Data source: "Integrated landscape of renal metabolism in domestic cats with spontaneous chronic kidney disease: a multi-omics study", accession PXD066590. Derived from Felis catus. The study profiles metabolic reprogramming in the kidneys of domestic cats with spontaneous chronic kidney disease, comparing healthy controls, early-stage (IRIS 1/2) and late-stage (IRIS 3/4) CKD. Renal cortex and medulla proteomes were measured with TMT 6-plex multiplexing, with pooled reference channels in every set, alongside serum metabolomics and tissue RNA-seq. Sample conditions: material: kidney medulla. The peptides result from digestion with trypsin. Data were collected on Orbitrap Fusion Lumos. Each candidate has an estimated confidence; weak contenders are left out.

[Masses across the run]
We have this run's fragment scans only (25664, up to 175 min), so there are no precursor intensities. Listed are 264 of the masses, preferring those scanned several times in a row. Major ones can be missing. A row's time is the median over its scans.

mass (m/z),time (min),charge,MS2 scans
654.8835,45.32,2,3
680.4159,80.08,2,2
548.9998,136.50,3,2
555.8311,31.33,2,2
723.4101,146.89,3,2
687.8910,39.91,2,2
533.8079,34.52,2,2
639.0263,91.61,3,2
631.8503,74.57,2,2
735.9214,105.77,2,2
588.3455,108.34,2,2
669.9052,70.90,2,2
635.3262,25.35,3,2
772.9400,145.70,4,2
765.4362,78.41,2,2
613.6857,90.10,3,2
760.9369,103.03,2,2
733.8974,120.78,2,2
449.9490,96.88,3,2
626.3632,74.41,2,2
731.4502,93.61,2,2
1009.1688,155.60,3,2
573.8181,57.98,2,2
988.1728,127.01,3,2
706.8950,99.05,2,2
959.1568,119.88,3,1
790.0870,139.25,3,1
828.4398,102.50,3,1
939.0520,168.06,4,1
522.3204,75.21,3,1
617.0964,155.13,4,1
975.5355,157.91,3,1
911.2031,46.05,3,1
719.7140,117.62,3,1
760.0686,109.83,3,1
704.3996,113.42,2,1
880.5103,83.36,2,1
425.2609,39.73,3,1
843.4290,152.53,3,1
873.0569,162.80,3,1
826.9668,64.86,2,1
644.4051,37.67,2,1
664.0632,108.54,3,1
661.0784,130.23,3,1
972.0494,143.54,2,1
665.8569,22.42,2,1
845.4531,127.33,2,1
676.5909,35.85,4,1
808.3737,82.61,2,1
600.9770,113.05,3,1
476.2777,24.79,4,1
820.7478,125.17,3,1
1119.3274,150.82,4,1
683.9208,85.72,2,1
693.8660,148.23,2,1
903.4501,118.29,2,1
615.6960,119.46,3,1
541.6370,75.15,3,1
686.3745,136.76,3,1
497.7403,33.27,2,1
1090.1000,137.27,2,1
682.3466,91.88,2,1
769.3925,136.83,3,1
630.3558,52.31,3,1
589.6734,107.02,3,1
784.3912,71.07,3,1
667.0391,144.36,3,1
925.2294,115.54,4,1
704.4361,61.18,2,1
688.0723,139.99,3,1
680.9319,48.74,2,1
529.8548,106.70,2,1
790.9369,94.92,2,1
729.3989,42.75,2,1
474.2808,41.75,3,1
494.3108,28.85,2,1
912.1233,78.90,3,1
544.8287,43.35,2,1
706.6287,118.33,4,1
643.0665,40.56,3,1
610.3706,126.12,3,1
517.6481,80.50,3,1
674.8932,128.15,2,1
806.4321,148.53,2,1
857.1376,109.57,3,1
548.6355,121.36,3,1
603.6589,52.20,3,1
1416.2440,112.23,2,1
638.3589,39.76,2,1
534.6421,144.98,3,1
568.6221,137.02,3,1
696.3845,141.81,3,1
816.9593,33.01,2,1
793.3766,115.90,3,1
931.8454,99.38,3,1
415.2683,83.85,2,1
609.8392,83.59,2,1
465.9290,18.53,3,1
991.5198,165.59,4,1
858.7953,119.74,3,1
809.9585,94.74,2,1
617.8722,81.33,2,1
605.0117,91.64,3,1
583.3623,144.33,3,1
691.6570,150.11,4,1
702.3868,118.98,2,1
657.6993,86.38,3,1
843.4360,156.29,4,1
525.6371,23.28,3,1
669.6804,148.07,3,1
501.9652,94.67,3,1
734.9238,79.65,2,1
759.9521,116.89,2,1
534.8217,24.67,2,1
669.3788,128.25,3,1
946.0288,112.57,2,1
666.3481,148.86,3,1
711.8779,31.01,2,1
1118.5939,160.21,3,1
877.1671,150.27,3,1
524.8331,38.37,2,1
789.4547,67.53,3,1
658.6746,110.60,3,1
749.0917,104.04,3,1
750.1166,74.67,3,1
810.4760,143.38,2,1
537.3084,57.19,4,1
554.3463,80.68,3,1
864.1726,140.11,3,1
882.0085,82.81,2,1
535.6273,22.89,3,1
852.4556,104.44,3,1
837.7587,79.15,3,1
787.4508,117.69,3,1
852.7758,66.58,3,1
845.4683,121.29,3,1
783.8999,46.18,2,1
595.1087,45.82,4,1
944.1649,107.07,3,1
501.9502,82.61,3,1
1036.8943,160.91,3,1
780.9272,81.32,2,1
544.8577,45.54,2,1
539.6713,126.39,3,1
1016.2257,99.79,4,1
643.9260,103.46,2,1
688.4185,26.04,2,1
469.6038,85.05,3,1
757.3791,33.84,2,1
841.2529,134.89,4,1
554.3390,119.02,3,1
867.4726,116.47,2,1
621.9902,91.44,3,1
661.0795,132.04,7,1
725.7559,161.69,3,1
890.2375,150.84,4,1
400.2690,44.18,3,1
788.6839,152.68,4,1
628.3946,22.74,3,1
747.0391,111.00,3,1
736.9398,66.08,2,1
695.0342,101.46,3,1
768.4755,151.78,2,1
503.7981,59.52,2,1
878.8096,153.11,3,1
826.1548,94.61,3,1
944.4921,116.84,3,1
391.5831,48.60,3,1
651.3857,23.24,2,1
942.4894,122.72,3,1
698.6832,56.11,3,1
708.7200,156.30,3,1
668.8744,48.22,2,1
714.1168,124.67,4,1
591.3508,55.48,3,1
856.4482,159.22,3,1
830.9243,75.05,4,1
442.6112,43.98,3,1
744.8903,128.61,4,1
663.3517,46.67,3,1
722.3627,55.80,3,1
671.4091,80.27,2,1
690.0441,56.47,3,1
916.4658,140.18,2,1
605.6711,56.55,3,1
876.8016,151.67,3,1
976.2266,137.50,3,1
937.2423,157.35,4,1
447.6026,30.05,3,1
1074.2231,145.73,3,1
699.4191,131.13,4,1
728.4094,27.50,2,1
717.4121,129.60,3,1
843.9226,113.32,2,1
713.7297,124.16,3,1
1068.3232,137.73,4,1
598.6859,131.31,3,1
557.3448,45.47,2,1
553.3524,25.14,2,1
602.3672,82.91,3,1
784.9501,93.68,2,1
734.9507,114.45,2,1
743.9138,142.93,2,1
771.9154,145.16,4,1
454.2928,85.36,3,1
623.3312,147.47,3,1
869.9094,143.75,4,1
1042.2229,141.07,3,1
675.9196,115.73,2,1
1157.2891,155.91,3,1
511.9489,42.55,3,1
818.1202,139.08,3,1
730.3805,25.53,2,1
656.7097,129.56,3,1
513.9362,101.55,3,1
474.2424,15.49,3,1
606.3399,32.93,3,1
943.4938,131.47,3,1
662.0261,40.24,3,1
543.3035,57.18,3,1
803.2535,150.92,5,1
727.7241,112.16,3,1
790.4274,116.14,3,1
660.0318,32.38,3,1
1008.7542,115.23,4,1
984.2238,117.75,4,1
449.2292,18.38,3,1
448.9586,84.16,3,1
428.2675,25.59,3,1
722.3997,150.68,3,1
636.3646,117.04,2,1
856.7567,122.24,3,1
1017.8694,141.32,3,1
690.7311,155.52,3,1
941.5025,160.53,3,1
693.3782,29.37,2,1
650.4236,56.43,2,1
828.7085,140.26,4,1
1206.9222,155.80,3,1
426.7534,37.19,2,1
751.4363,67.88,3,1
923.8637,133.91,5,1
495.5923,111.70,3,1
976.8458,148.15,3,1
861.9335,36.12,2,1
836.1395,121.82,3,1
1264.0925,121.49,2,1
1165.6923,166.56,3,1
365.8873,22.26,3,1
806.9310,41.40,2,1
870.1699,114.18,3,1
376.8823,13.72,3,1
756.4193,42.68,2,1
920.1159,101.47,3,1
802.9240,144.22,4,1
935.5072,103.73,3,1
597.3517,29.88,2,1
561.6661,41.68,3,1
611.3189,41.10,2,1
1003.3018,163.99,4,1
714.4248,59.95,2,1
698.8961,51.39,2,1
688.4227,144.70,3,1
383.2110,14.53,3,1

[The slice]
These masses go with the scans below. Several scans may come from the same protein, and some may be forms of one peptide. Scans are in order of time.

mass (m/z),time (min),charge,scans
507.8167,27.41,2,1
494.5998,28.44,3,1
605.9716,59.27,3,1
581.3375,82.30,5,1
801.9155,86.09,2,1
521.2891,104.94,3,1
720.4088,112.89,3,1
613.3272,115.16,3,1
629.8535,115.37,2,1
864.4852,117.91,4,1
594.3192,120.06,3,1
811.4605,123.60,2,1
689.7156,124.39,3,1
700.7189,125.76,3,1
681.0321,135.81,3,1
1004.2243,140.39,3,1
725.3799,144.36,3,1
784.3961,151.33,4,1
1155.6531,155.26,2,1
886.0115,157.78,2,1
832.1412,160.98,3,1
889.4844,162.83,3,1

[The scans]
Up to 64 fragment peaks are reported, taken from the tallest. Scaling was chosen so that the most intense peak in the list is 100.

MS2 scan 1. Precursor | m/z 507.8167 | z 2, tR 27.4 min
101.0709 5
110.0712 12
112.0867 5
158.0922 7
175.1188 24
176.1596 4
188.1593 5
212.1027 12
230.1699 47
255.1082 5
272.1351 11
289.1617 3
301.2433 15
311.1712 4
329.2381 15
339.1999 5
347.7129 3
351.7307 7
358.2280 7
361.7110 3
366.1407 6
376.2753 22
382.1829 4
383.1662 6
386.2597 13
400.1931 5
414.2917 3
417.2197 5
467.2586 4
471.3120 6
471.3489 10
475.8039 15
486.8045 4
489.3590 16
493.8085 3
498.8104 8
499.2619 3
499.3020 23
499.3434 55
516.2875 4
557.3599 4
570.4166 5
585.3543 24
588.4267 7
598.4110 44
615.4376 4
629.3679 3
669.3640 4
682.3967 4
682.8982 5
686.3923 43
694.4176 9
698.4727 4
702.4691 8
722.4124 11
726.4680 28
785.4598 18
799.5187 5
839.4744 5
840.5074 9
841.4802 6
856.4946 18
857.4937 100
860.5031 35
What each peak is: 499.3434 -> b3, 230.1699 -> tag ion, 598.4110 -> b4, 686.3923 -> y6, 726.4680 -> b5, 175.1188 -> y1, 499.3020 -> parent-NH3++, 301.2433 -> a1, 329.2381 -> b1, 386.2597 -> b2, 272.1351 -> y2-NH3, 471.3489 -> a3, 840.5074 -> b6, 498.8104 -> parent-H2O++, 158.0922 -> y1-NH3, 112.0867 -> imm R-NH3, 570.4166 -> a4, 417.2197 -> y3, 101.0709 -> imm Q, 400.1931 -> y3-NH3, 516.2875 -> y4, 698.4727 -> a5, 669.3640 -> y6-NH3, 289.1617 -> y2, 629.3679 -> y5, 499.2619 -> y4-NH3
Possible peptides:
  [+229.1629]-VGLVQNR (99%)
Source protein: CN hydrolase domain-containing protein (UPB1, A0ABI8A9B9)

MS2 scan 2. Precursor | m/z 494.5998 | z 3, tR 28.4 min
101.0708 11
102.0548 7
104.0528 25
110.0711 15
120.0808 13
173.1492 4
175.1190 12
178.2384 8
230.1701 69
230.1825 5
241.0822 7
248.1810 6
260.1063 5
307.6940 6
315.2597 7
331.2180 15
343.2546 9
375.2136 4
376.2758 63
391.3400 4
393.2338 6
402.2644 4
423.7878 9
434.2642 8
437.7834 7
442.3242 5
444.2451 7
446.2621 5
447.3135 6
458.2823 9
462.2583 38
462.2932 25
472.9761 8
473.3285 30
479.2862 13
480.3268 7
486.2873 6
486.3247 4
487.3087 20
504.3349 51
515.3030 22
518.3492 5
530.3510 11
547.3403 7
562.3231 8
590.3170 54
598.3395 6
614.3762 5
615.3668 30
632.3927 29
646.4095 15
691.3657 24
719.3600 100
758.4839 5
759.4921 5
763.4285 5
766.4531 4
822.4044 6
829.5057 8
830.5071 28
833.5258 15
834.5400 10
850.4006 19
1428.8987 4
What each peak is: 719.3600 -> b4, 230.1701 -> tag ion, 376.2758 -> y1, 590.3170 -> b3, 504.3349 -> y2, 462.2583 -> b2, 615.3668 -> y3-NH3, 632.3927 -> y3, 104.0528 -> imm M, 691.3657 -> a4, 487.3087 -> y2-NH3, 850.4006 -> b5, 331.2180 -> b1, 101.0708 -> imm Q, 562.3231 -> a3, 434.2642 -> a2, 102.0548 -> imm E, 444.2451 -> b2-H2O, 822.4044 -> a5, 763.4285 -> y4, 260.1063 -> int. MQ, 486.3247 -> y2-H2O
Possible peptides:
  [+229.1629]-TMQEMQQK[+229.1629] (99%)
Source protein: Actinin alpha 4 (ACTN4, A0ABI8AA22)

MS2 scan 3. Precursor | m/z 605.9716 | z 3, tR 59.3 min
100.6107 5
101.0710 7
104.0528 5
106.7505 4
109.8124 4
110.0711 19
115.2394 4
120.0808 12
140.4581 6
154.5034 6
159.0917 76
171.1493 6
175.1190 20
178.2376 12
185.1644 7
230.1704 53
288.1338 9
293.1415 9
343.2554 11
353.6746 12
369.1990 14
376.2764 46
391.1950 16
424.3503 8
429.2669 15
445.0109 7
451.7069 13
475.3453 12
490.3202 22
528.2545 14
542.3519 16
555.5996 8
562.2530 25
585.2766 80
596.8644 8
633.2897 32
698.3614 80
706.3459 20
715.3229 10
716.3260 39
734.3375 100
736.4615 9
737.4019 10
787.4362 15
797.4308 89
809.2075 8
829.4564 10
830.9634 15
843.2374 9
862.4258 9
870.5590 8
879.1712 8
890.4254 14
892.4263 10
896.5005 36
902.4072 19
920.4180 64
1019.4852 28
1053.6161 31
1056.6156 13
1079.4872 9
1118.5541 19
What each peak is: 734.3375 -> b5, 797.4308 -> y7, 585.2766 -> y5, 698.3614 -> y6, 159.0917 -> imm W, 920.4180 -> b6, 230.1704 -> tag ion, 716.3260 -> b5-H2O, 896.5005 -> y8, 633.2897 -> b4, 1019.4852 -> b7, 562.2530 -> b3, 175.1190 -> y1, 706.3459 -> a5, 1118.5541 -> b8, 902.4072 -> b6-H2O, 110.0711 -> imm H, 391.1950 -> y3, 528.2545 -> y4, 892.4263 -> a6, 293.1415 -> y5++, 288.1338 -> int. TW
Possible peptides:
  [+229.1629]-DC[+57.0215]GATWVVLGHSER (99%)
Source protein: Triosephosphate isomerase (USP5, A0ABI7XRR2)

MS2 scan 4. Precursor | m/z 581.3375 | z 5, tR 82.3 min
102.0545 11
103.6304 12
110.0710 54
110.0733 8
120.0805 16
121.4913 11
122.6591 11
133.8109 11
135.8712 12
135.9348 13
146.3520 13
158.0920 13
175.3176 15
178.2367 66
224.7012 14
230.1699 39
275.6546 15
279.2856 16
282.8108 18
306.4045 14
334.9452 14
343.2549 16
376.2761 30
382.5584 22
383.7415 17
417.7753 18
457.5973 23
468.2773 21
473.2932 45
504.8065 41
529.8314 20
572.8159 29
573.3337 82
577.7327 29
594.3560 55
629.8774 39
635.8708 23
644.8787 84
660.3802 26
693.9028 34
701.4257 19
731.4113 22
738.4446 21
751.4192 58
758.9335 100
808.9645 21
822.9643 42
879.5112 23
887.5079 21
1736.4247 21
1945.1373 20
What each peak is: 758.9335 -> b9++, 644.8787 -> b7++, 573.3337 -> y7++, 751.4192 -> y10++, 594.3560 -> b6++, 110.0710 -> imm H, 473.2932 -> b4++, 822.9643 -> b10++, 504.8065 -> y6++, 629.8774 -> y8++, 230.1699 -> tag ion, 693.9028 -> y9++, 577.7327 -> parent-H2O^5, 879.5112 -> b11++, 635.8708 -> b7-H2O++, 382.5584 -> y7+++, 529.8314 -> b5++, 701.4257 -> b8++, 383.7415 -> y4++, 158.0920 -> y1-NH3, 102.0545 -> imm E
Possible peptides:
  [+229.1629]-TEK[+229.1629]QLETIDQLHLEYAK[+229.1629]R (99%)
Source protein: Actinin alpha 4 (ACTN4, A0ABI8AA22)

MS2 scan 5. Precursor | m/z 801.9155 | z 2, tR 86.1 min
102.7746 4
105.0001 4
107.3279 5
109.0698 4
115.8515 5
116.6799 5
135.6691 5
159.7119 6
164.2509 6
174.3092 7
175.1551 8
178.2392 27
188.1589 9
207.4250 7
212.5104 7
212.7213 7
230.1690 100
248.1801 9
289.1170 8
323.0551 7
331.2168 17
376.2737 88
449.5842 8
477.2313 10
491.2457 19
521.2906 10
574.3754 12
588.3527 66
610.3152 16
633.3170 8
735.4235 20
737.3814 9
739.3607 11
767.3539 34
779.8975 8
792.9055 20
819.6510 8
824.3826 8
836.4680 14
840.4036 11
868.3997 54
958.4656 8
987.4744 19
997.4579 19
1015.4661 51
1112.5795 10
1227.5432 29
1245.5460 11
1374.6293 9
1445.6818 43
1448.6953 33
What each peak is: 230.1690 -> tag ion, 376.2737 -> y1, 588.3527 -> y3, 868.3997 -> b5, 1015.4661 -> b6, 767.3539 -> b4, 1227.5432 -> b8, 735.4235 -> y4, 792.9055 -> parent-H2O++, 491.2457 -> b2, 997.4579 -> b6-H2O, 987.4744 -> a6, 331.2168 -> b1, 610.3152 -> a3, 836.4680 -> y5, 840.4036 -> a5, 739.3607 -> a4, 1112.5795 -> y7
Possible peptides:
  [+229.1629]-TC[+57.0215]FETFPDK[+229.1629] (99%)
Source protein: Alpha-1,4 glucan phosphorylase (PYGL, A0ABI7VWS2)

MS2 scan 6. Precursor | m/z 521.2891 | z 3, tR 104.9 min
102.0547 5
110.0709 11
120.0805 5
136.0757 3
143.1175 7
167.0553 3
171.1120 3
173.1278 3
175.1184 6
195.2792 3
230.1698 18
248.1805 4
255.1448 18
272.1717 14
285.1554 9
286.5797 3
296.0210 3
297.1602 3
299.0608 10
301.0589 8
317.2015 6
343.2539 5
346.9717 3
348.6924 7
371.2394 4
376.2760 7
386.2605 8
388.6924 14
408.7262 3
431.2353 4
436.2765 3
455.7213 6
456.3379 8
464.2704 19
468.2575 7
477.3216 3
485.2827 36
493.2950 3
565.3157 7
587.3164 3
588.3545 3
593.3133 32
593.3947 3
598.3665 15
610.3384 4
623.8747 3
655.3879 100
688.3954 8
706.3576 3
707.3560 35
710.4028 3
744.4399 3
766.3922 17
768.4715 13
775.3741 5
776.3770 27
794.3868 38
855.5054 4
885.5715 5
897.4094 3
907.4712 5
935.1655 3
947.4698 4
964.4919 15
What each peak is: 655.3879 -> y6, 794.3868 -> b5, 485.2827 -> y4, 707.3560 -> b4, 593.3133 -> b3, 776.3770 -> b5-H2O, 464.2704 -> b2, 255.1448 -> y2-NH3, 230.1698 -> tag ion, 766.3922 -> a5, 964.4919 -> b7, 598.3665 -> y5, 272.1717 -> y2, 768.4715 -> y7, 285.1554 -> int. GIN, 143.1175 -> int. LG-CO, 468.2575 -> y4-NH3, 565.3157 -> a3, 175.1184 -> y1, 317.2015 -> b1, 907.4712 -> b6, 102.0547 -> imm E, 120.0805 -> imm F, 855.5054 -> y8, 947.4698 -> b7-NH3, 371.2394 -> y3, 436.2765 -> a2, 171.1120 -> int. LG
Possible peptides:
  [+229.1629]-SFENSLGINVPR (99%)
Source protein: UTP--glucose-1-phosphate uridylyltransferase (UGP2, A0ABI7VS35)

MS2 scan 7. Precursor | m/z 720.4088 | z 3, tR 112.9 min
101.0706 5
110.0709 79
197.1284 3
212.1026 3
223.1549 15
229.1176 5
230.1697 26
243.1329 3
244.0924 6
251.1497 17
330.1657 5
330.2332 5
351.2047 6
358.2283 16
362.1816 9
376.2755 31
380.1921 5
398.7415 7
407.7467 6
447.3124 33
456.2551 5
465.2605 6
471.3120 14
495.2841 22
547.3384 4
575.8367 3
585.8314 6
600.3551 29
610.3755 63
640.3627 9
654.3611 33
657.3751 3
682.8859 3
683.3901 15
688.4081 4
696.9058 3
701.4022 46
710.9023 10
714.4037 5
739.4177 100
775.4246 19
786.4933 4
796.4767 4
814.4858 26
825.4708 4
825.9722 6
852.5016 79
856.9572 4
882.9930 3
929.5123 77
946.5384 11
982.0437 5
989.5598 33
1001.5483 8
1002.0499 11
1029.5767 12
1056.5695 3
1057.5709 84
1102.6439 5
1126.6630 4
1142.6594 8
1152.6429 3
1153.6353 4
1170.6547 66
What each peak is: 739.4177 -> y4, 1057.5709 -> b7, 852.5016 -> y5, 110.0709 -> imm H, 929.5123 -> b6, 1170.6547 -> b8, 610.3755 -> y3, 701.4022 -> b4, 447.3124 -> y2, 654.3611 -> b9++, 989.5598 -> y6, 376.2755 -> y1, 600.3551 -> b3, 230.1697 -> tag ion, 814.4858 -> b5, 495.2841 -> y6++, 775.4246 -> b11++, 251.1497 -> int. LH, 358.2283 -> b1, 683.3901 -> b4-H2O, 223.1549 -> int. LH-CO, 471.3120 -> b2, 1029.5767 -> a7, 710.9023 -> b10++, 362.1816 -> int. HLE-H2O, 1142.6594 -> a8, 244.0924 -> int. DQ, 380.1921 -> int. HLE, 1102.6439 -> y7, 330.1657 -> int. TID, 101.0706 -> imm Q, 330.2332 -> a1, 714.4037 -> parent-H2O+++, 229.1176 -> int. ID, 796.4767 -> b5-H2O, 856.9572 -> b12++, 1153.6353 -> b8-NH3, 786.4933 -> a5, 1152.6429 -> b8-H2O, 243.1329 -> int. LE
Possible peptides:
  [+229.1629]-QLETIDQLHLEYAK[+229.1629] (99%)
Source protein: Actinin alpha 4 (ACTN4, A0ABI8AA22)

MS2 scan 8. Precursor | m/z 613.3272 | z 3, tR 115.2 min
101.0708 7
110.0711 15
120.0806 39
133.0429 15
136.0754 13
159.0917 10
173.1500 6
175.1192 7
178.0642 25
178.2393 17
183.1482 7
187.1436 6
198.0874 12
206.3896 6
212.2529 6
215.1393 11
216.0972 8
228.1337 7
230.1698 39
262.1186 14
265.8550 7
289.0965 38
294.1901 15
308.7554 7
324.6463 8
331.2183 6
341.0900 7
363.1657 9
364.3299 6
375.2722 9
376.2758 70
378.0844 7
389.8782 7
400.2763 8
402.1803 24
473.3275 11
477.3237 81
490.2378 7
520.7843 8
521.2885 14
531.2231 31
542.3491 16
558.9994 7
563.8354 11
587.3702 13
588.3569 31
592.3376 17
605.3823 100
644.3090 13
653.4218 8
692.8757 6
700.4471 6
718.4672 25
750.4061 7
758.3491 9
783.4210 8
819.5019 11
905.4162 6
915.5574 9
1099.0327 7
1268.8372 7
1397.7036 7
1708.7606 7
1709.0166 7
What each peak is: 605.3823 -> y3, 477.3237 -> y2, 376.2758 -> y1, 120.0806 -> imm F, 230.1698 -> tag ion, 289.0965 -> b2, 588.3569 -> y3-NH3, 531.2231 -> b4, 718.4672 -> y4, 402.1803 -> b3, 133.0429 -> a1, 294.1901 -> y3-H2O++, 262.1186 -> int. NF, 587.3702 -> y3-H2O, 644.3090 -> b5, 198.0874 -> int. NT-H2O, 215.1393 -> int. TL, 758.3491 -> b6, 363.1657 -> int. FNT, 216.0972 -> int. NT, 101.0708 -> imm Q, 228.1337 -> int. IN, 905.4162 -> b7, 187.1436 -> int. TL-CO
Possible peptides:
  C[+57.0215]QLEINFNTLQTK[+229.1629] (99%)
Source protein: Actinin alpha 4 (ACTN4, A0ABI8AA22)

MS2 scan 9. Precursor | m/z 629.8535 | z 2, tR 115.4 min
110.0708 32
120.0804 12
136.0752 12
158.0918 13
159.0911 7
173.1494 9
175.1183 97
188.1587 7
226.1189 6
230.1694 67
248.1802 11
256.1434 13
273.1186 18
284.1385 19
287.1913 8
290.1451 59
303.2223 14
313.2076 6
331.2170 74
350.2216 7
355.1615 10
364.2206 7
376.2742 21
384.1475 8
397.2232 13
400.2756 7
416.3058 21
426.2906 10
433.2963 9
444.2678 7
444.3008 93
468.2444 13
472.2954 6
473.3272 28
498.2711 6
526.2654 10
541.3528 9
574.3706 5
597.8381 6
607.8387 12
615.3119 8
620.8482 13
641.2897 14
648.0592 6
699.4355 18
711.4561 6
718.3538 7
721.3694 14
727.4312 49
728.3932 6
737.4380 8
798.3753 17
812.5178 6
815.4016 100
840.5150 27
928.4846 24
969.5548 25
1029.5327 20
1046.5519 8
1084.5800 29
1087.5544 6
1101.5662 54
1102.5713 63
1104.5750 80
What each peak is: 815.4016 -> y6, 175.1183 -> y1, 444.3008 -> b2, 331.2170 -> b1, 230.1694 -> tag ion, 290.1451 -> y2, 727.4312 -> b4, 1084.5800 -> b7, 840.5150 -> b5, 969.5548 -> b6, 928.4846 -> y7, 416.3058 -> a2, 284.1385 -> int. PW, 273.1186 -> y2-NH3, 699.4355 -> a4, 798.3753 -> y6-NH3, 641.2897 -> int. PWLED, 303.2223 -> a1, 397.2232 -> int. IPW, 620.8482 -> parent-H2O++, 256.1434 -> int. PW-CO, 158.0918 -> y1-NH3, 526.2654 -> int. PWLE, 426.2906 -> b2-H2O, 541.3528 -> b3, 159.0911 -> imm W, 718.3538 -> y5, 812.5178 -> a5
Possible peptides:
  [+229.1629]-TIPWLEDR (99%)
Source protein: Actinin alpha 4 (ACTN4, A0ABI8AA22)

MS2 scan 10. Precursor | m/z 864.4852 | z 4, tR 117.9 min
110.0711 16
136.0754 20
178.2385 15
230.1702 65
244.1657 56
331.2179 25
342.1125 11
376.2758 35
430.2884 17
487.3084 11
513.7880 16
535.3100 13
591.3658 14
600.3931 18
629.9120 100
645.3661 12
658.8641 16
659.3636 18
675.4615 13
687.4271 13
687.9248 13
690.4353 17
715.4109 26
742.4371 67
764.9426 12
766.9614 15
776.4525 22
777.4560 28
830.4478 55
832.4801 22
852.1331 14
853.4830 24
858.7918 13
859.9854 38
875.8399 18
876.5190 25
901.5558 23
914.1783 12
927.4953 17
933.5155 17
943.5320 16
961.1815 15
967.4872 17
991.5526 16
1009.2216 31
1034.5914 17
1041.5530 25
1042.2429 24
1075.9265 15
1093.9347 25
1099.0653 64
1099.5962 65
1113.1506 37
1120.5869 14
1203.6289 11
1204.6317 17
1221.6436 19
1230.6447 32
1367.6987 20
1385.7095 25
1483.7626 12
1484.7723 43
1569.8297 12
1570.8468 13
What each peak is: 629.9120 -> y7++, 742.4371 -> y15+++, 230.1702 -> tag ion, 1099.0653 -> b18++, 830.4478 -> b6, 859.9854 -> parent-H2O++++, 1113.1506 -> y15++, 376.2758 -> y1, 1230.6447 -> b10, 1009.2216 -> y23+++, 331.2179 -> b1, 1041.5530 -> b17++, 1042.2429 -> y24+++, 901.5558 -> y6, 875.8399 -> y19+++, 600.3931 -> b4, 430.2884 -> b2, 927.4953 -> b21+++, 943.5320 -> b7, 961.1815 -> b22+++, 852.1331 -> b19+++, 687.9248 -> y8++ M+1, 675.4615 -> y4, 687.4271 -> y8++, 914.1783 -> y20+++, 487.3084 -> b3
Possible peptides:
  [+229.1629]-TVGIDDLTGEPLIQREDDK[+229.1629]PETVVK[+229.1629] (99%)
Source protein: GTP:AMP phosphotransferase AK3, mitochondrial (AK3, A0ABI7WSE2)

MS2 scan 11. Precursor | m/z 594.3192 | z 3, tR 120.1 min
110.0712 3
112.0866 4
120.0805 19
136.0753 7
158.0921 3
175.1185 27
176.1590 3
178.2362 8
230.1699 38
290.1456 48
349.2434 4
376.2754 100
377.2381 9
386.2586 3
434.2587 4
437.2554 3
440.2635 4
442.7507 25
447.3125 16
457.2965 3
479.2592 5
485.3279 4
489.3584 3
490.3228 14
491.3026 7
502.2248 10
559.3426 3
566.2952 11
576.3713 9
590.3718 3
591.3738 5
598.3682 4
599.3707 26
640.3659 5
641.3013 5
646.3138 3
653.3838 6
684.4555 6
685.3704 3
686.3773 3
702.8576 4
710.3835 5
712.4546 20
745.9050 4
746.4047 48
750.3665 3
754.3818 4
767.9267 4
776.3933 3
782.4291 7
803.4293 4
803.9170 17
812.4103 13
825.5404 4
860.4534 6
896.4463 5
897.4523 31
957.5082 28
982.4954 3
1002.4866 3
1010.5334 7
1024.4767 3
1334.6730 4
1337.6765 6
What each peak is: 290.1456 -> y2, 746.4047 -> b10++, 230.1699 -> tag ion, 897.4523 -> b5, 175.1185 -> y1, 442.7507 -> y7++, 120.0805 -> imm F, 803.9170 -> b11++, 490.3228 -> b2, 502.2248 -> y4, 377.2381 -> b1, 782.4291 -> b4, 1010.5334 -> b6, 136.0753 -> imm Y, 653.3838 -> b3, 640.3659 -> b8++, 641.3013 -> y5-NH3, 702.8576 -> y11++, 754.3818 -> y6-NH3, 349.2434 -> a1, 112.0866 -> imm R-NH3, 158.0921 -> y1-NH3, 982.4954 -> y8-NH3, 646.3138 -> y10++
Possible peptides:
  [+229.1629]-FIYEDLIRPDDR (99%)
Source protein: Anion exchange protein (SLC4A1, A0ABI7ZBZ1)

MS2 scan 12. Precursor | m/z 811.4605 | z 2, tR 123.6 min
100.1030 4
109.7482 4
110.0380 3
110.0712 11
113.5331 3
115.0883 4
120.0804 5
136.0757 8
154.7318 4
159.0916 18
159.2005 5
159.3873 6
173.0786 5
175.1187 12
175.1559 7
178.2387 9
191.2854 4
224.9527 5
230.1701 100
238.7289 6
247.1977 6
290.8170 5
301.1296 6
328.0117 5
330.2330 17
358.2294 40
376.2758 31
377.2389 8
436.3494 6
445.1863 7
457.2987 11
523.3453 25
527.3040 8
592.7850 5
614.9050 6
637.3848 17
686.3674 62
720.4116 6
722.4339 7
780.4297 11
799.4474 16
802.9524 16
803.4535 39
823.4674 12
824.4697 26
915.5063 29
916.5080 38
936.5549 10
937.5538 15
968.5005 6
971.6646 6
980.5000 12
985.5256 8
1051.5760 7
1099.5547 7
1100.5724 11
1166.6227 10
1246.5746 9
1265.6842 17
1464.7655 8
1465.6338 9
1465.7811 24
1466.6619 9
What each peak is: 230.1701 -> tag ion, 686.3674 -> b4, 358.2294 -> b1, 376.2758 -> y1, 523.3453 -> y2, 159.0916 -> imm W, 637.3848 -> y3, 330.2330 -> a1, 799.4474 -> b5, 802.9524 -> parent-NH3++, 823.4674 -> y4, 457.2987 -> b2, 936.5549 -> y5, 985.5256 -> b6, 1051.5760 -> y6, 968.5005 -> b6-NH3, 120.0804 -> imm F
Possible peptides:
  [+229.1629]-QVNDIWNFK[+229.1629] (99%)
Source protein: CN hydrolase domain-containing protein (UPB1, A0ABI8A9B9)

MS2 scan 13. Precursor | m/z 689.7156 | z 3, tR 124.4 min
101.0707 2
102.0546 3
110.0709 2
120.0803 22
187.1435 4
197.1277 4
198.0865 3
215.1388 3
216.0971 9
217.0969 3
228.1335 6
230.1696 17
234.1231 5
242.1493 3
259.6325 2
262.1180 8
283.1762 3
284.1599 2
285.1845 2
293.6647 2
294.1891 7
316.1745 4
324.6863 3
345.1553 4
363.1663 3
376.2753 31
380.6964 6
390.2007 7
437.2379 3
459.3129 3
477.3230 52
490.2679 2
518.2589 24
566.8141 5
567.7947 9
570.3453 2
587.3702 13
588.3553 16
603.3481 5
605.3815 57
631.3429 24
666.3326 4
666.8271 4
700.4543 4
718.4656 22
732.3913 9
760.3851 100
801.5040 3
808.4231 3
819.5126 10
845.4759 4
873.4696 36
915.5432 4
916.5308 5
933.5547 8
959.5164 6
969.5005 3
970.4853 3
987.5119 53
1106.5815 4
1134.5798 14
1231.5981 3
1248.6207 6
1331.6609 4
Compared with scan 8, the neutral mass is about 229.17 Da heavier. Shared peaks include that scan's y1, y2, y3 and y4. Moved by the same mass: that scan's b2 to 518.2589, b3 to 631.3429, b4 to 760.3851, b5 to 873.4696, b6 to 987.5119.
What each peak is: 760.3851 -> b4, 605.3815 -> y3, 987.5119 -> b6, 477.3230 -> y2, 873.4696 -> b5, 376.2753 -> y1, 631.3429 -> b3, 518.2589 -> b2, 120.0803 -> imm F, 718.4656 -> y4, 230.1696 -> tag ion, 588.3553 -> y3-NH3, 1134.5798 -> b7, 587.3702 -> y3-H2O, 819.5126 -> y5, 732.3913 -> a4, 216.0971 -> int. NT, 933.5547 -> y6, 262.1180 -> int. NF, 390.2007 -> b1, 294.1891 -> y3-H2O++, 1248.6207 -> b8, 228.1335 -> int. IN, 959.5164 -> a6, 234.1231 -> int. NF-CO, 603.3481 -> a3, 916.5308 -> y6-NH3, 845.4759 -> a5, 197.1277 -> int. TL-H2O, 345.1553 -> int. FNT-H2O, 187.1435 -> int. TL-CO, 915.5432 -> y6-H2O, 1331.6609 -> b9-H2O, 700.4543 -> y4-H2O, 1106.5815 -> a7, 198.0865 -> int. NT-H2O, 970.4853 -> b6-NH3, 363.1663 -> int. FNT, 459.3129 -> y2-H2O, 801.5040 -> y5-H2O, 102.0546 -> imm E, 242.1493 -> int. QL, 969.5005 -> b6-H2O, 1231.5981 -> b8-NH3, 215.1388 -> int. TL, 101.0707 -> imm Q, 490.2679 -> a2
Possible peptides:
  [+229.1629]-C[+57.0215]QLEINFNTLQTK[+229.1629] (99%)
Source protein: Actinin alpha 4 (ACTN4, A0ABI8AA22)

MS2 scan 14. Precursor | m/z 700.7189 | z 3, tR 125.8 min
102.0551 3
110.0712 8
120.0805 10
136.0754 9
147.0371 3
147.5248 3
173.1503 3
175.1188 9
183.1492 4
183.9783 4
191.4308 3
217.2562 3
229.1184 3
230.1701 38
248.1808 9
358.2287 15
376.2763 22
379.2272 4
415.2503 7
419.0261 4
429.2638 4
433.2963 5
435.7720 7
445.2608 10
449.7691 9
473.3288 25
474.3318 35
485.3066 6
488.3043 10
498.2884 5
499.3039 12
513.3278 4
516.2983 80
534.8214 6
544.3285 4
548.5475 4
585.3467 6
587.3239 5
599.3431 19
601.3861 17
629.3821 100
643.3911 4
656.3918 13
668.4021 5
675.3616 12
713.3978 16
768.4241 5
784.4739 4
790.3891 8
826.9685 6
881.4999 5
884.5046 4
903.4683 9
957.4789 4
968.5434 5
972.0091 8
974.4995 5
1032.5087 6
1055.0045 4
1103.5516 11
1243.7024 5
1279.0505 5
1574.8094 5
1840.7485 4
What each peak is: 230.1701 -> tag ion, 599.3431 -> b9++, 713.3978 -> b11++, 675.3616 -> y5, 499.3039 -> b7++, 1103.5516 -> y9, 175.1188 -> y1, 449.7691 -> b6++, 903.4683 -> y7, 790.3891 -> y6, 826.9685 -> b13++, 1032.5087 -> y8, 534.8214 -> b8++, 768.4241 -> b5-NH3, 881.4999 -> b6-NH3, 102.0551 -> imm E
Possible peptides:
  [+229.1629]-NRDGLLVAELDLNLC[+57.0215]R (99%)
Source protein: CN hydrolase domain-containing protein (UPB1, A0ABI8A9B9)

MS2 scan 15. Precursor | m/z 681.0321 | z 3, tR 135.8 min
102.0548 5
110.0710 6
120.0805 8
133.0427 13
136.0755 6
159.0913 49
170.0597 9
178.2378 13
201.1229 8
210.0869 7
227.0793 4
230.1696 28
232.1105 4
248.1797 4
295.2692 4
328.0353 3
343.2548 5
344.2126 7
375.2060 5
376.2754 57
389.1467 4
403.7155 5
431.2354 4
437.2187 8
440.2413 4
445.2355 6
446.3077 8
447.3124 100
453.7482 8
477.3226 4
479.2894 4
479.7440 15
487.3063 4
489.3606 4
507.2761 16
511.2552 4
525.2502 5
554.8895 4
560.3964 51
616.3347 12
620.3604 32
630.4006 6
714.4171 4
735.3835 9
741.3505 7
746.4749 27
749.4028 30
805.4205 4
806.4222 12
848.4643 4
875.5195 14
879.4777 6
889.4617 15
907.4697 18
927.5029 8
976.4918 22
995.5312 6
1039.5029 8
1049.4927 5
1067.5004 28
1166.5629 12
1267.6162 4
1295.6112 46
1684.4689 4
What each peak is: 447.3124 -> y2, 376.2754 -> y1, 560.3964 -> y3, 159.0913 -> imm W, 1295.6112 -> b9, 620.3604 -> b3, 749.4028 -> b4, 230.1696 -> tag ion, 1067.5004 -> b7, 746.4749 -> y4, 907.4697 -> b6, 507.2761 -> b2, 889.4617 -> b6-H2O, 875.5195 -> y5, 133.0427 -> imm C(cam), 806.4222 -> b5, 1166.5629 -> b8, 1039.5029 -> a7, 344.2126 -> b1, 136.0755 -> imm Y, 879.4777 -> a6, 1049.4927 -> b7-H2O, 102.0548 -> imm E, 1267.6162 -> a9, 389.1467 -> int. C[+57.0215]VE
Possible peptides:
  [+229.1629]-NYLEGTC[+57.0215]VEWLAK[+229.1629] (99%)
Source protein: Ig-like domain-containing protein (A0ABI7Z5P2)

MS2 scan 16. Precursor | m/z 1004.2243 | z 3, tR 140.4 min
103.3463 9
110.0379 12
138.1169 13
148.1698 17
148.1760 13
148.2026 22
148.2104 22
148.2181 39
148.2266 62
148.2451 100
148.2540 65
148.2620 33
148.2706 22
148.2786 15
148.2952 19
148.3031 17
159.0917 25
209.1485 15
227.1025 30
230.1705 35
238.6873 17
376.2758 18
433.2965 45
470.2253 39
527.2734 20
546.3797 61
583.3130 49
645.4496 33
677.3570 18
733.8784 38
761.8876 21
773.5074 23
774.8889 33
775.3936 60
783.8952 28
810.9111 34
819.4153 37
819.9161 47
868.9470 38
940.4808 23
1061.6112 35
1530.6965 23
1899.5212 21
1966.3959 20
What each peak is: 546.3797 -> y3, 775.3936 -> b11-H2O++ M+1, 583.3130 -> b8++, 819.9161 -> b12++ M+1, 433.2965 -> y2, 470.2253 -> b6++, 868.9470 -> b13++, 819.4153 -> b12++, 1061.6112 -> y9, 230.1705 -> tag ion, 645.4496 -> y4, 774.8889 -> b11-H2O++, 783.8952 -> b11++, 159.0917 -> imm W, 773.5074 -> y6, 376.2758 -> y1
Possible peptides:
  [+229.1629]-DREHGDILWNTAVVISNSGAVLGK[+229.1629] isolated at M+1 (90%)
Source protein: CN hydrolase domain-containing protein (UPB1, A0ABI8A9B9)

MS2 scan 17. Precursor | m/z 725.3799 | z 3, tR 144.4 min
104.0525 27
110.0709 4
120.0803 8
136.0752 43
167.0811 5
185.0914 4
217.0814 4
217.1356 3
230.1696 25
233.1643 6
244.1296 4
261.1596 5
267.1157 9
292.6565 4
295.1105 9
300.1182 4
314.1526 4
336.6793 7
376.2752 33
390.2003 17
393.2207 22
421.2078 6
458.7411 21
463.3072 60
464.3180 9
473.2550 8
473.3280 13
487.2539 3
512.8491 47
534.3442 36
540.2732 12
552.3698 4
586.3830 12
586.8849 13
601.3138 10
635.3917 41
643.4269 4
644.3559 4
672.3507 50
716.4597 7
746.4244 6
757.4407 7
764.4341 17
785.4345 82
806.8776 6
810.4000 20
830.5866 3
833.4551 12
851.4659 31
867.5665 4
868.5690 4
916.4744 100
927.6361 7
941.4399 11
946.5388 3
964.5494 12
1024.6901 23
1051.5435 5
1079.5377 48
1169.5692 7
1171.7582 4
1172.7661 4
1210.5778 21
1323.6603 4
What each peak is: 916.4744 -> b6, 785.4345 -> b5, 463.3072 -> y2, 672.3507 -> b4, 1079.5377 -> b7, 136.0752 -> imm Y, 635.3917 -> y4, 534.3442 -> y3, 376.2752 -> y1, 851.4659 -> y6, 104.0525 -> imm M, 230.1696 -> tag ion, 1210.5778 -> b8, 764.4341 -> y5, 833.4551 -> y6-H2O, 964.5494 -> y7, 601.3138 -> b3, 267.1157 -> int. MY-CO, 295.1105 -> int. MY, 473.2550 -> b2, 757.4407 -> a5, 746.4244 -> y5-H2O, 1051.5435 -> a7, 644.3559 -> a4, 1323.6603 -> b9, 217.0814 -> int. SE, 946.5388 -> y7-H2O
Possible peptides:
  [+229.1629]-QDQAIMYMLSETASK[+229.1629] (99%)
Source protein: Glycine N-acyltransferase-like protein (GLYAT, A0ABI7YFY7)

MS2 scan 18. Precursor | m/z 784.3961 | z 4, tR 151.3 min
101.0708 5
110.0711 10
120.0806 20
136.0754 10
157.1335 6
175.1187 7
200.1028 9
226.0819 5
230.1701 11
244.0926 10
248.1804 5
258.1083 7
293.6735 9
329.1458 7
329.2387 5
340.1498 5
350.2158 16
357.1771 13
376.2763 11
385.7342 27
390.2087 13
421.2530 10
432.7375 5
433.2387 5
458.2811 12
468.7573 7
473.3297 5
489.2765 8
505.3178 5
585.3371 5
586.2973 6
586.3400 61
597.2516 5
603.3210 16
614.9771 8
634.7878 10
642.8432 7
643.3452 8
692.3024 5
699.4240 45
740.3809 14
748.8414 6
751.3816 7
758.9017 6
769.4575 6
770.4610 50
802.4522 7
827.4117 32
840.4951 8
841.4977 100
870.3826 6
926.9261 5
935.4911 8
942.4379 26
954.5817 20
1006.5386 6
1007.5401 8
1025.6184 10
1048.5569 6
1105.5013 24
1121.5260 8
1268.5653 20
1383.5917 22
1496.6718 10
What each peak is: 841.4977 -> b6, 586.3400 -> b3, 770.4610 -> b5, 699.4240 -> b4, 827.4117 -> y7, 942.4379 -> y8, 1105.5013 -> y9, 1383.5917 -> y11, 954.5817 -> b7, 1268.5653 -> y10, 603.3210 -> y5, 740.3809 -> y6, 357.1771 -> int. ELN, 390.2087 -> y3, 458.2811 -> b2, 230.1701 -> tag ion, 136.0754 -> imm Y, 1496.6718 -> y12, 110.0711 -> imm H, 634.7878 -> y10++, 1025.6184 -> b8, 244.0926 -> int. NE, 200.1028 -> int. AQ, 489.2765 -> y4, 329.1458 -> int. AQE, 258.1083 -> int. EQ, 175.1187 -> y1, 748.8414 -> y12++, 870.3826 -> y14++, 586.2973 -> y5-NH3, 329.2387 -> b1, 926.9261 -> y15++, 101.0708 -> imm Q, 692.3024 -> y11++, 226.0819 -> int. NE-H2O
Possible peptides:
  [+229.1629]-VEQIAAIAQELNELDYYDSHNVNTR (99%)
Source protein: Actinin alpha 4 (ACTN4, A0ABI8AA22)

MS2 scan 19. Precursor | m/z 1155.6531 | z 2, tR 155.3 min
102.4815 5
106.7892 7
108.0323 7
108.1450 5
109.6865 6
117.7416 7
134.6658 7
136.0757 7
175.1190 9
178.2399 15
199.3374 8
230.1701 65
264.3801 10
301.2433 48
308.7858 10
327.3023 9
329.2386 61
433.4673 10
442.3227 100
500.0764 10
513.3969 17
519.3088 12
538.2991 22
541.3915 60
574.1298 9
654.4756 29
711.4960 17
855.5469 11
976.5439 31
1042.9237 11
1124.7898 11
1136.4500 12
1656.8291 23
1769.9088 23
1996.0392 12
What each peak is: 442.3227 -> b2, 230.1701 -> tag ion, 329.2386 -> b1, 541.3915 -> b3, 301.2433 -> a1, 976.5439 -> y8, 654.4756 -> b4, 538.2991 -> y4, 711.4960 -> b5, 513.3969 -> a3, 855.5469 -> b7, 175.1190 -> y1, 136.0757 -> imm Y
Possible peptides:
  [+229.1629]-VLVLGSGYVSEPVLEYLSR isolated at M+1 (99%)
Source protein: Saccharopine dehydrogenase (NAD(+), L-glutamate-forming) (AASS, A0ABI7W0N0)

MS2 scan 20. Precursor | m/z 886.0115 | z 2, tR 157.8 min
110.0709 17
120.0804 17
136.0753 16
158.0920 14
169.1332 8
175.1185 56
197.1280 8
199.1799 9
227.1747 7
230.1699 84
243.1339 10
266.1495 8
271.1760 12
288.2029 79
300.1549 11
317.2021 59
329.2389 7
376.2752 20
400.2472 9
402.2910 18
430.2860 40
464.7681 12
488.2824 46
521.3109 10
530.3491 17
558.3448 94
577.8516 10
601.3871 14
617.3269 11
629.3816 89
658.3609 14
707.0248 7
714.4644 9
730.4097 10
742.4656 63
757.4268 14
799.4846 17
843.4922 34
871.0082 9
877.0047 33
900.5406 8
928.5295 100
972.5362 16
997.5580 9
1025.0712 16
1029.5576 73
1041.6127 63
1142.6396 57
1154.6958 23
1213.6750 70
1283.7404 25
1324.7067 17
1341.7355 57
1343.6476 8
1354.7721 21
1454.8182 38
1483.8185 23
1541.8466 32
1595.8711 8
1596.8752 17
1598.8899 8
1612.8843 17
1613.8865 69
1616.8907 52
What each peak is: 928.5295 -> b7, 558.3448 -> b3, 629.3816 -> b4, 230.1699 -> tag ion, 288.2029 -> y2, 1029.5576 -> y9, 1213.6750 -> y11, 1041.6127 -> b8, 742.4656 -> b5, 317.2021 -> b1, 1341.7355 -> y12, 1142.6396 -> y10, 175.1185 -> y1, 488.2824 -> y4, 430.2860 -> b2, 1454.8182 -> y13, 843.4922 -> y7, 877.0047 -> parent-H2O++, 1283.7404 -> b10, 1154.6958 -> b9, 1483.8185 -> b12, 1354.7721 -> b11, 402.2910 -> a2, 799.4846 -> b6, 530.3491 -> a3, 1324.7067 -> y12-NH3, 972.5362 -> y8, 158.0920 -> y1-NH3, 601.3871 -> a4, 271.1760 -> y2-NH3, 617.3269 -> y5, 300.1549 -> int. LGE, 730.4097 -> y6, 243.1339 -> int. EI, 199.1799 -> int. II-CO, 900.5406 -> a7, 227.1747 -> int. II
Possible peptides:
  [+229.1629]-SLQALGEIIEAELR (99%)
Source protein: Phenylalanine--tRNA ligase alpha subunit (FARSA, A0ABI8ARW3)

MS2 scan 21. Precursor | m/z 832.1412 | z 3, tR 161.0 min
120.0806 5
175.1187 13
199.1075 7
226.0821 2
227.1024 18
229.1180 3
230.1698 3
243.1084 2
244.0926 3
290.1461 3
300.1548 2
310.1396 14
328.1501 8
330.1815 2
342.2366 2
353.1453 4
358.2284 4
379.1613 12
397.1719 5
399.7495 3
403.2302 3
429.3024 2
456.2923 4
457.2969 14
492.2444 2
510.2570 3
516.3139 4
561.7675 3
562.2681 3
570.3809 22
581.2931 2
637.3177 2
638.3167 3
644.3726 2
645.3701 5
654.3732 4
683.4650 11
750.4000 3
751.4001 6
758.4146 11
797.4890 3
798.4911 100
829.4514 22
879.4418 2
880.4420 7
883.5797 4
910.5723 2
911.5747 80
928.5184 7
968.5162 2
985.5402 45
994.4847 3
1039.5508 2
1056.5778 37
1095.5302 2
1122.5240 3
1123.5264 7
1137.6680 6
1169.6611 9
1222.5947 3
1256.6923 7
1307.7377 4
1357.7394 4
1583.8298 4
What each peak is: 798.4911 -> b6, 911.5747 -> b7, 985.5402 -> y9, 1056.5778 -> y10, 570.3809 -> b4, 829.4514 -> y7, 227.1024 -> int. PE, 310.1396 -> int. PET-H2O, 457.2969 -> b3, 175.1187 -> y1, 683.4650 -> b5, 758.4146 -> y6, 1169.6611 -> y11, 328.1501 -> int. PET, 928.5184 -> y8, 199.1075 -> int. PE-CO, 1256.6923 -> y12, 1137.6680 -> b9, 358.2284 -> b2, 1357.7394 -> y13, 1307.7377 -> b11-H2O, 516.3139 -> y4, 883.5797 -> a7, 1583.8298 -> y15, 290.1461 -> y2, 403.2302 -> y3, 229.1180 -> int. LD, 230.1698 -> tag ion, 968.5162 -> y9-NH3, 1039.5508 -> y10-NH3, 644.3726 -> y5, 429.3024 -> a3, 243.1084 -> int. NQ
Possible peptides:
  [+229.1629]-GAVLLDLPETSLAGVANQLLDR (99%)
Source protein: Anion exchange protein (SLC4A1, A0ABI7ZBZ1)

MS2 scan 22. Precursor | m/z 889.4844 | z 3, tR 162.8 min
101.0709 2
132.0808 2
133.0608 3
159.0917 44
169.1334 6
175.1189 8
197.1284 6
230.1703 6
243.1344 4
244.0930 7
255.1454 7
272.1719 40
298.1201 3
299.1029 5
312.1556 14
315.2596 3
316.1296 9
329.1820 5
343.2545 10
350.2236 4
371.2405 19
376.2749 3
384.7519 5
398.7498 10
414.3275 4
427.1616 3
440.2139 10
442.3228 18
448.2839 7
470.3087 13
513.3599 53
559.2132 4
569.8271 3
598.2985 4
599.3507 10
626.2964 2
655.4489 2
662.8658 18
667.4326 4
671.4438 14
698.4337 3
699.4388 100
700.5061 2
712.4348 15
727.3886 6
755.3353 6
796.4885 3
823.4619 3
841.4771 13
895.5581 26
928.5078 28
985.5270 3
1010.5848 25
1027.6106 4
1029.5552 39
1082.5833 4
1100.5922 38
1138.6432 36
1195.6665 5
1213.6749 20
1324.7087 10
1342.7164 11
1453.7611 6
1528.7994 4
What each peak is: 699.4388 -> b4, 513.3599 -> b3, 159.0917 -> imm W, 272.1719 -> y2, 1029.5552 -> y9, 1100.5922 -> y10, 1138.6432 -> b8, 928.5078 -> y8, 895.5581 -> b6, 1010.5848 -> b7, 1213.6749 -> y11, 371.2405 -> y3, 442.3228 -> b2, 712.4348 -> y6, 312.1556 -> int. PVD, 671.4438 -> a4, 470.3087 -> y4, 841.4771 -> y7, 1342.7164 -> y12, 440.2139 -> int. PVDQ, 343.2545 -> b1, 599.3507 -> y5, 316.1296 -> int. WE, 175.1189 -> y1, 255.1454 -> y2-NH3, 244.0930 -> int. DQ, 230.1703 -> tag ion, 197.1284 -> int. PV, 169.1334 -> int. PV-CO, 1453.7611 -> b10, 755.3353 -> int. PVDQWE, 1195.6665 -> y11-H2O, 1082.5833 -> y10-H2O, 243.1344 -> int. EL, 559.2132 -> int. DQWE, 1528.7994 -> y13, 414.3275 -> a2, 315.2596 -> a1, 796.4885 -> b5, 298.1201 -> int. WE-H2O, 823.4619 -> y7-H2O, 626.2964 -> int. PVDQW, 101.0709 -> imm Q
Possible peptides:
  [+229.1629]-LVAWPVDQWELATSELEVVPR (99%)
Source protein: Methyltransferase domain-containing protein (A0ABI7XY32)

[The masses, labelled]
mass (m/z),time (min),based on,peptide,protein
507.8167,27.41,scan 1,[+229.1629]-VGLVQNR,UPB1
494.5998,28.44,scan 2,[+229.1629]-TMQEMQQK[+229.1629],ACTN4
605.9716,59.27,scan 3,[+229.1629]-DC[+57.0215]GATWVVLGHSER,USP5
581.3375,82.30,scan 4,[+229.1629]-TEK[+229.1629]QLETIDQLHLEYAK[+229.1629]R,ACTN4
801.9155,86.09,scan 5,[+229.1629]-TC[+57.0215]FETFPDK[+229.1629],PYGL
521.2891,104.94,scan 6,[+229.1629]-SFENSLGINVPR,UGP2
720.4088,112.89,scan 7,[+229.1629]-QLETIDQLHLEYAK[+229.1629],ACTN4
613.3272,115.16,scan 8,C[+57.0215]QLEINFNTLQTK[+229.1629],ACTN4
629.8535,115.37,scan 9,[+229.1629]-TIPWLEDR,ACTN4
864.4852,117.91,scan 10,[+229.1629]-TVGIDDLTGEPLIQREDDK[+229.1629]PETVVK[+229.1629],AK3
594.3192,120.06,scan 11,[+229.1629]-FIYEDLIRPDDR,SLC4A1
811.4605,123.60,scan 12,[+229.1629]-QVNDIWNFK[+229.1629],UPB1
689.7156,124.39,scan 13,[+229.1629]-C[+57.0215]QLEINFNTLQTK[+229.1629],ACTN4
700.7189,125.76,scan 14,[+229.1629]-NRDGLLVAELDLNLC[+57.0215]R,UPB1
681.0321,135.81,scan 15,[+229.1629]-NYLEGTC[+57.0215]VEWLAK[+229.1629],Ig-like domain-containing protein (A0ABI7Z5P2)
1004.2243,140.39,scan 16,[+229.1629]-DREHGDILWNTAVVISNSGAVLGK[+229.1629] isolated at M+1,UPB1
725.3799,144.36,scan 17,[+229.1629]-QDQAIMYMLSETASK[+229.1629],GLYAT
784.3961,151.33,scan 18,[+229.1629]-VEQIAAIAQELNELDYYDSHNVNTR,ACTN4
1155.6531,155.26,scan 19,[+229.1629]-VLVLGSGYVSEPVLEYLSR isolated at M+1,AASS
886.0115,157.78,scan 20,[+229.1629]-SLQALGEIIEAELR,FARSA
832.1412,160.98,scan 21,[+229.1629]-GAVLLDLPETSLAGVANQLLDR,SLC4A1
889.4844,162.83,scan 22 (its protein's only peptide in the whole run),[+229.1629]-LVAWPVDQWELATSELEVVPR,Methyltransferase domain-containing protein (A0ABI7XY32) (rests on one peptide)

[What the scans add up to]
- Scans 1, 12, 14 and 16: 4 peptides of CN hydrolase domain-containing protein (UPB1, A0ABI8A9B9). These scans cover residues 74-80, 170-193 and 333-357 of its 384 residues.
- Scans 2, 4, 7, 8, 9, 13 and 18: 6 peptides of Actinin alpha 4 (ACTN4, A0ABI8AA22). These scans cover residues 425-432, 437-444, 464-476, 583-607 and 632-649 of its 1078 residues.
- Scans 11 and 21: 2 peptides of Anion exchange protein (SLC4A1, A0ABI7ZBZ1). These scans cover residues 153-186 of its 960 residues.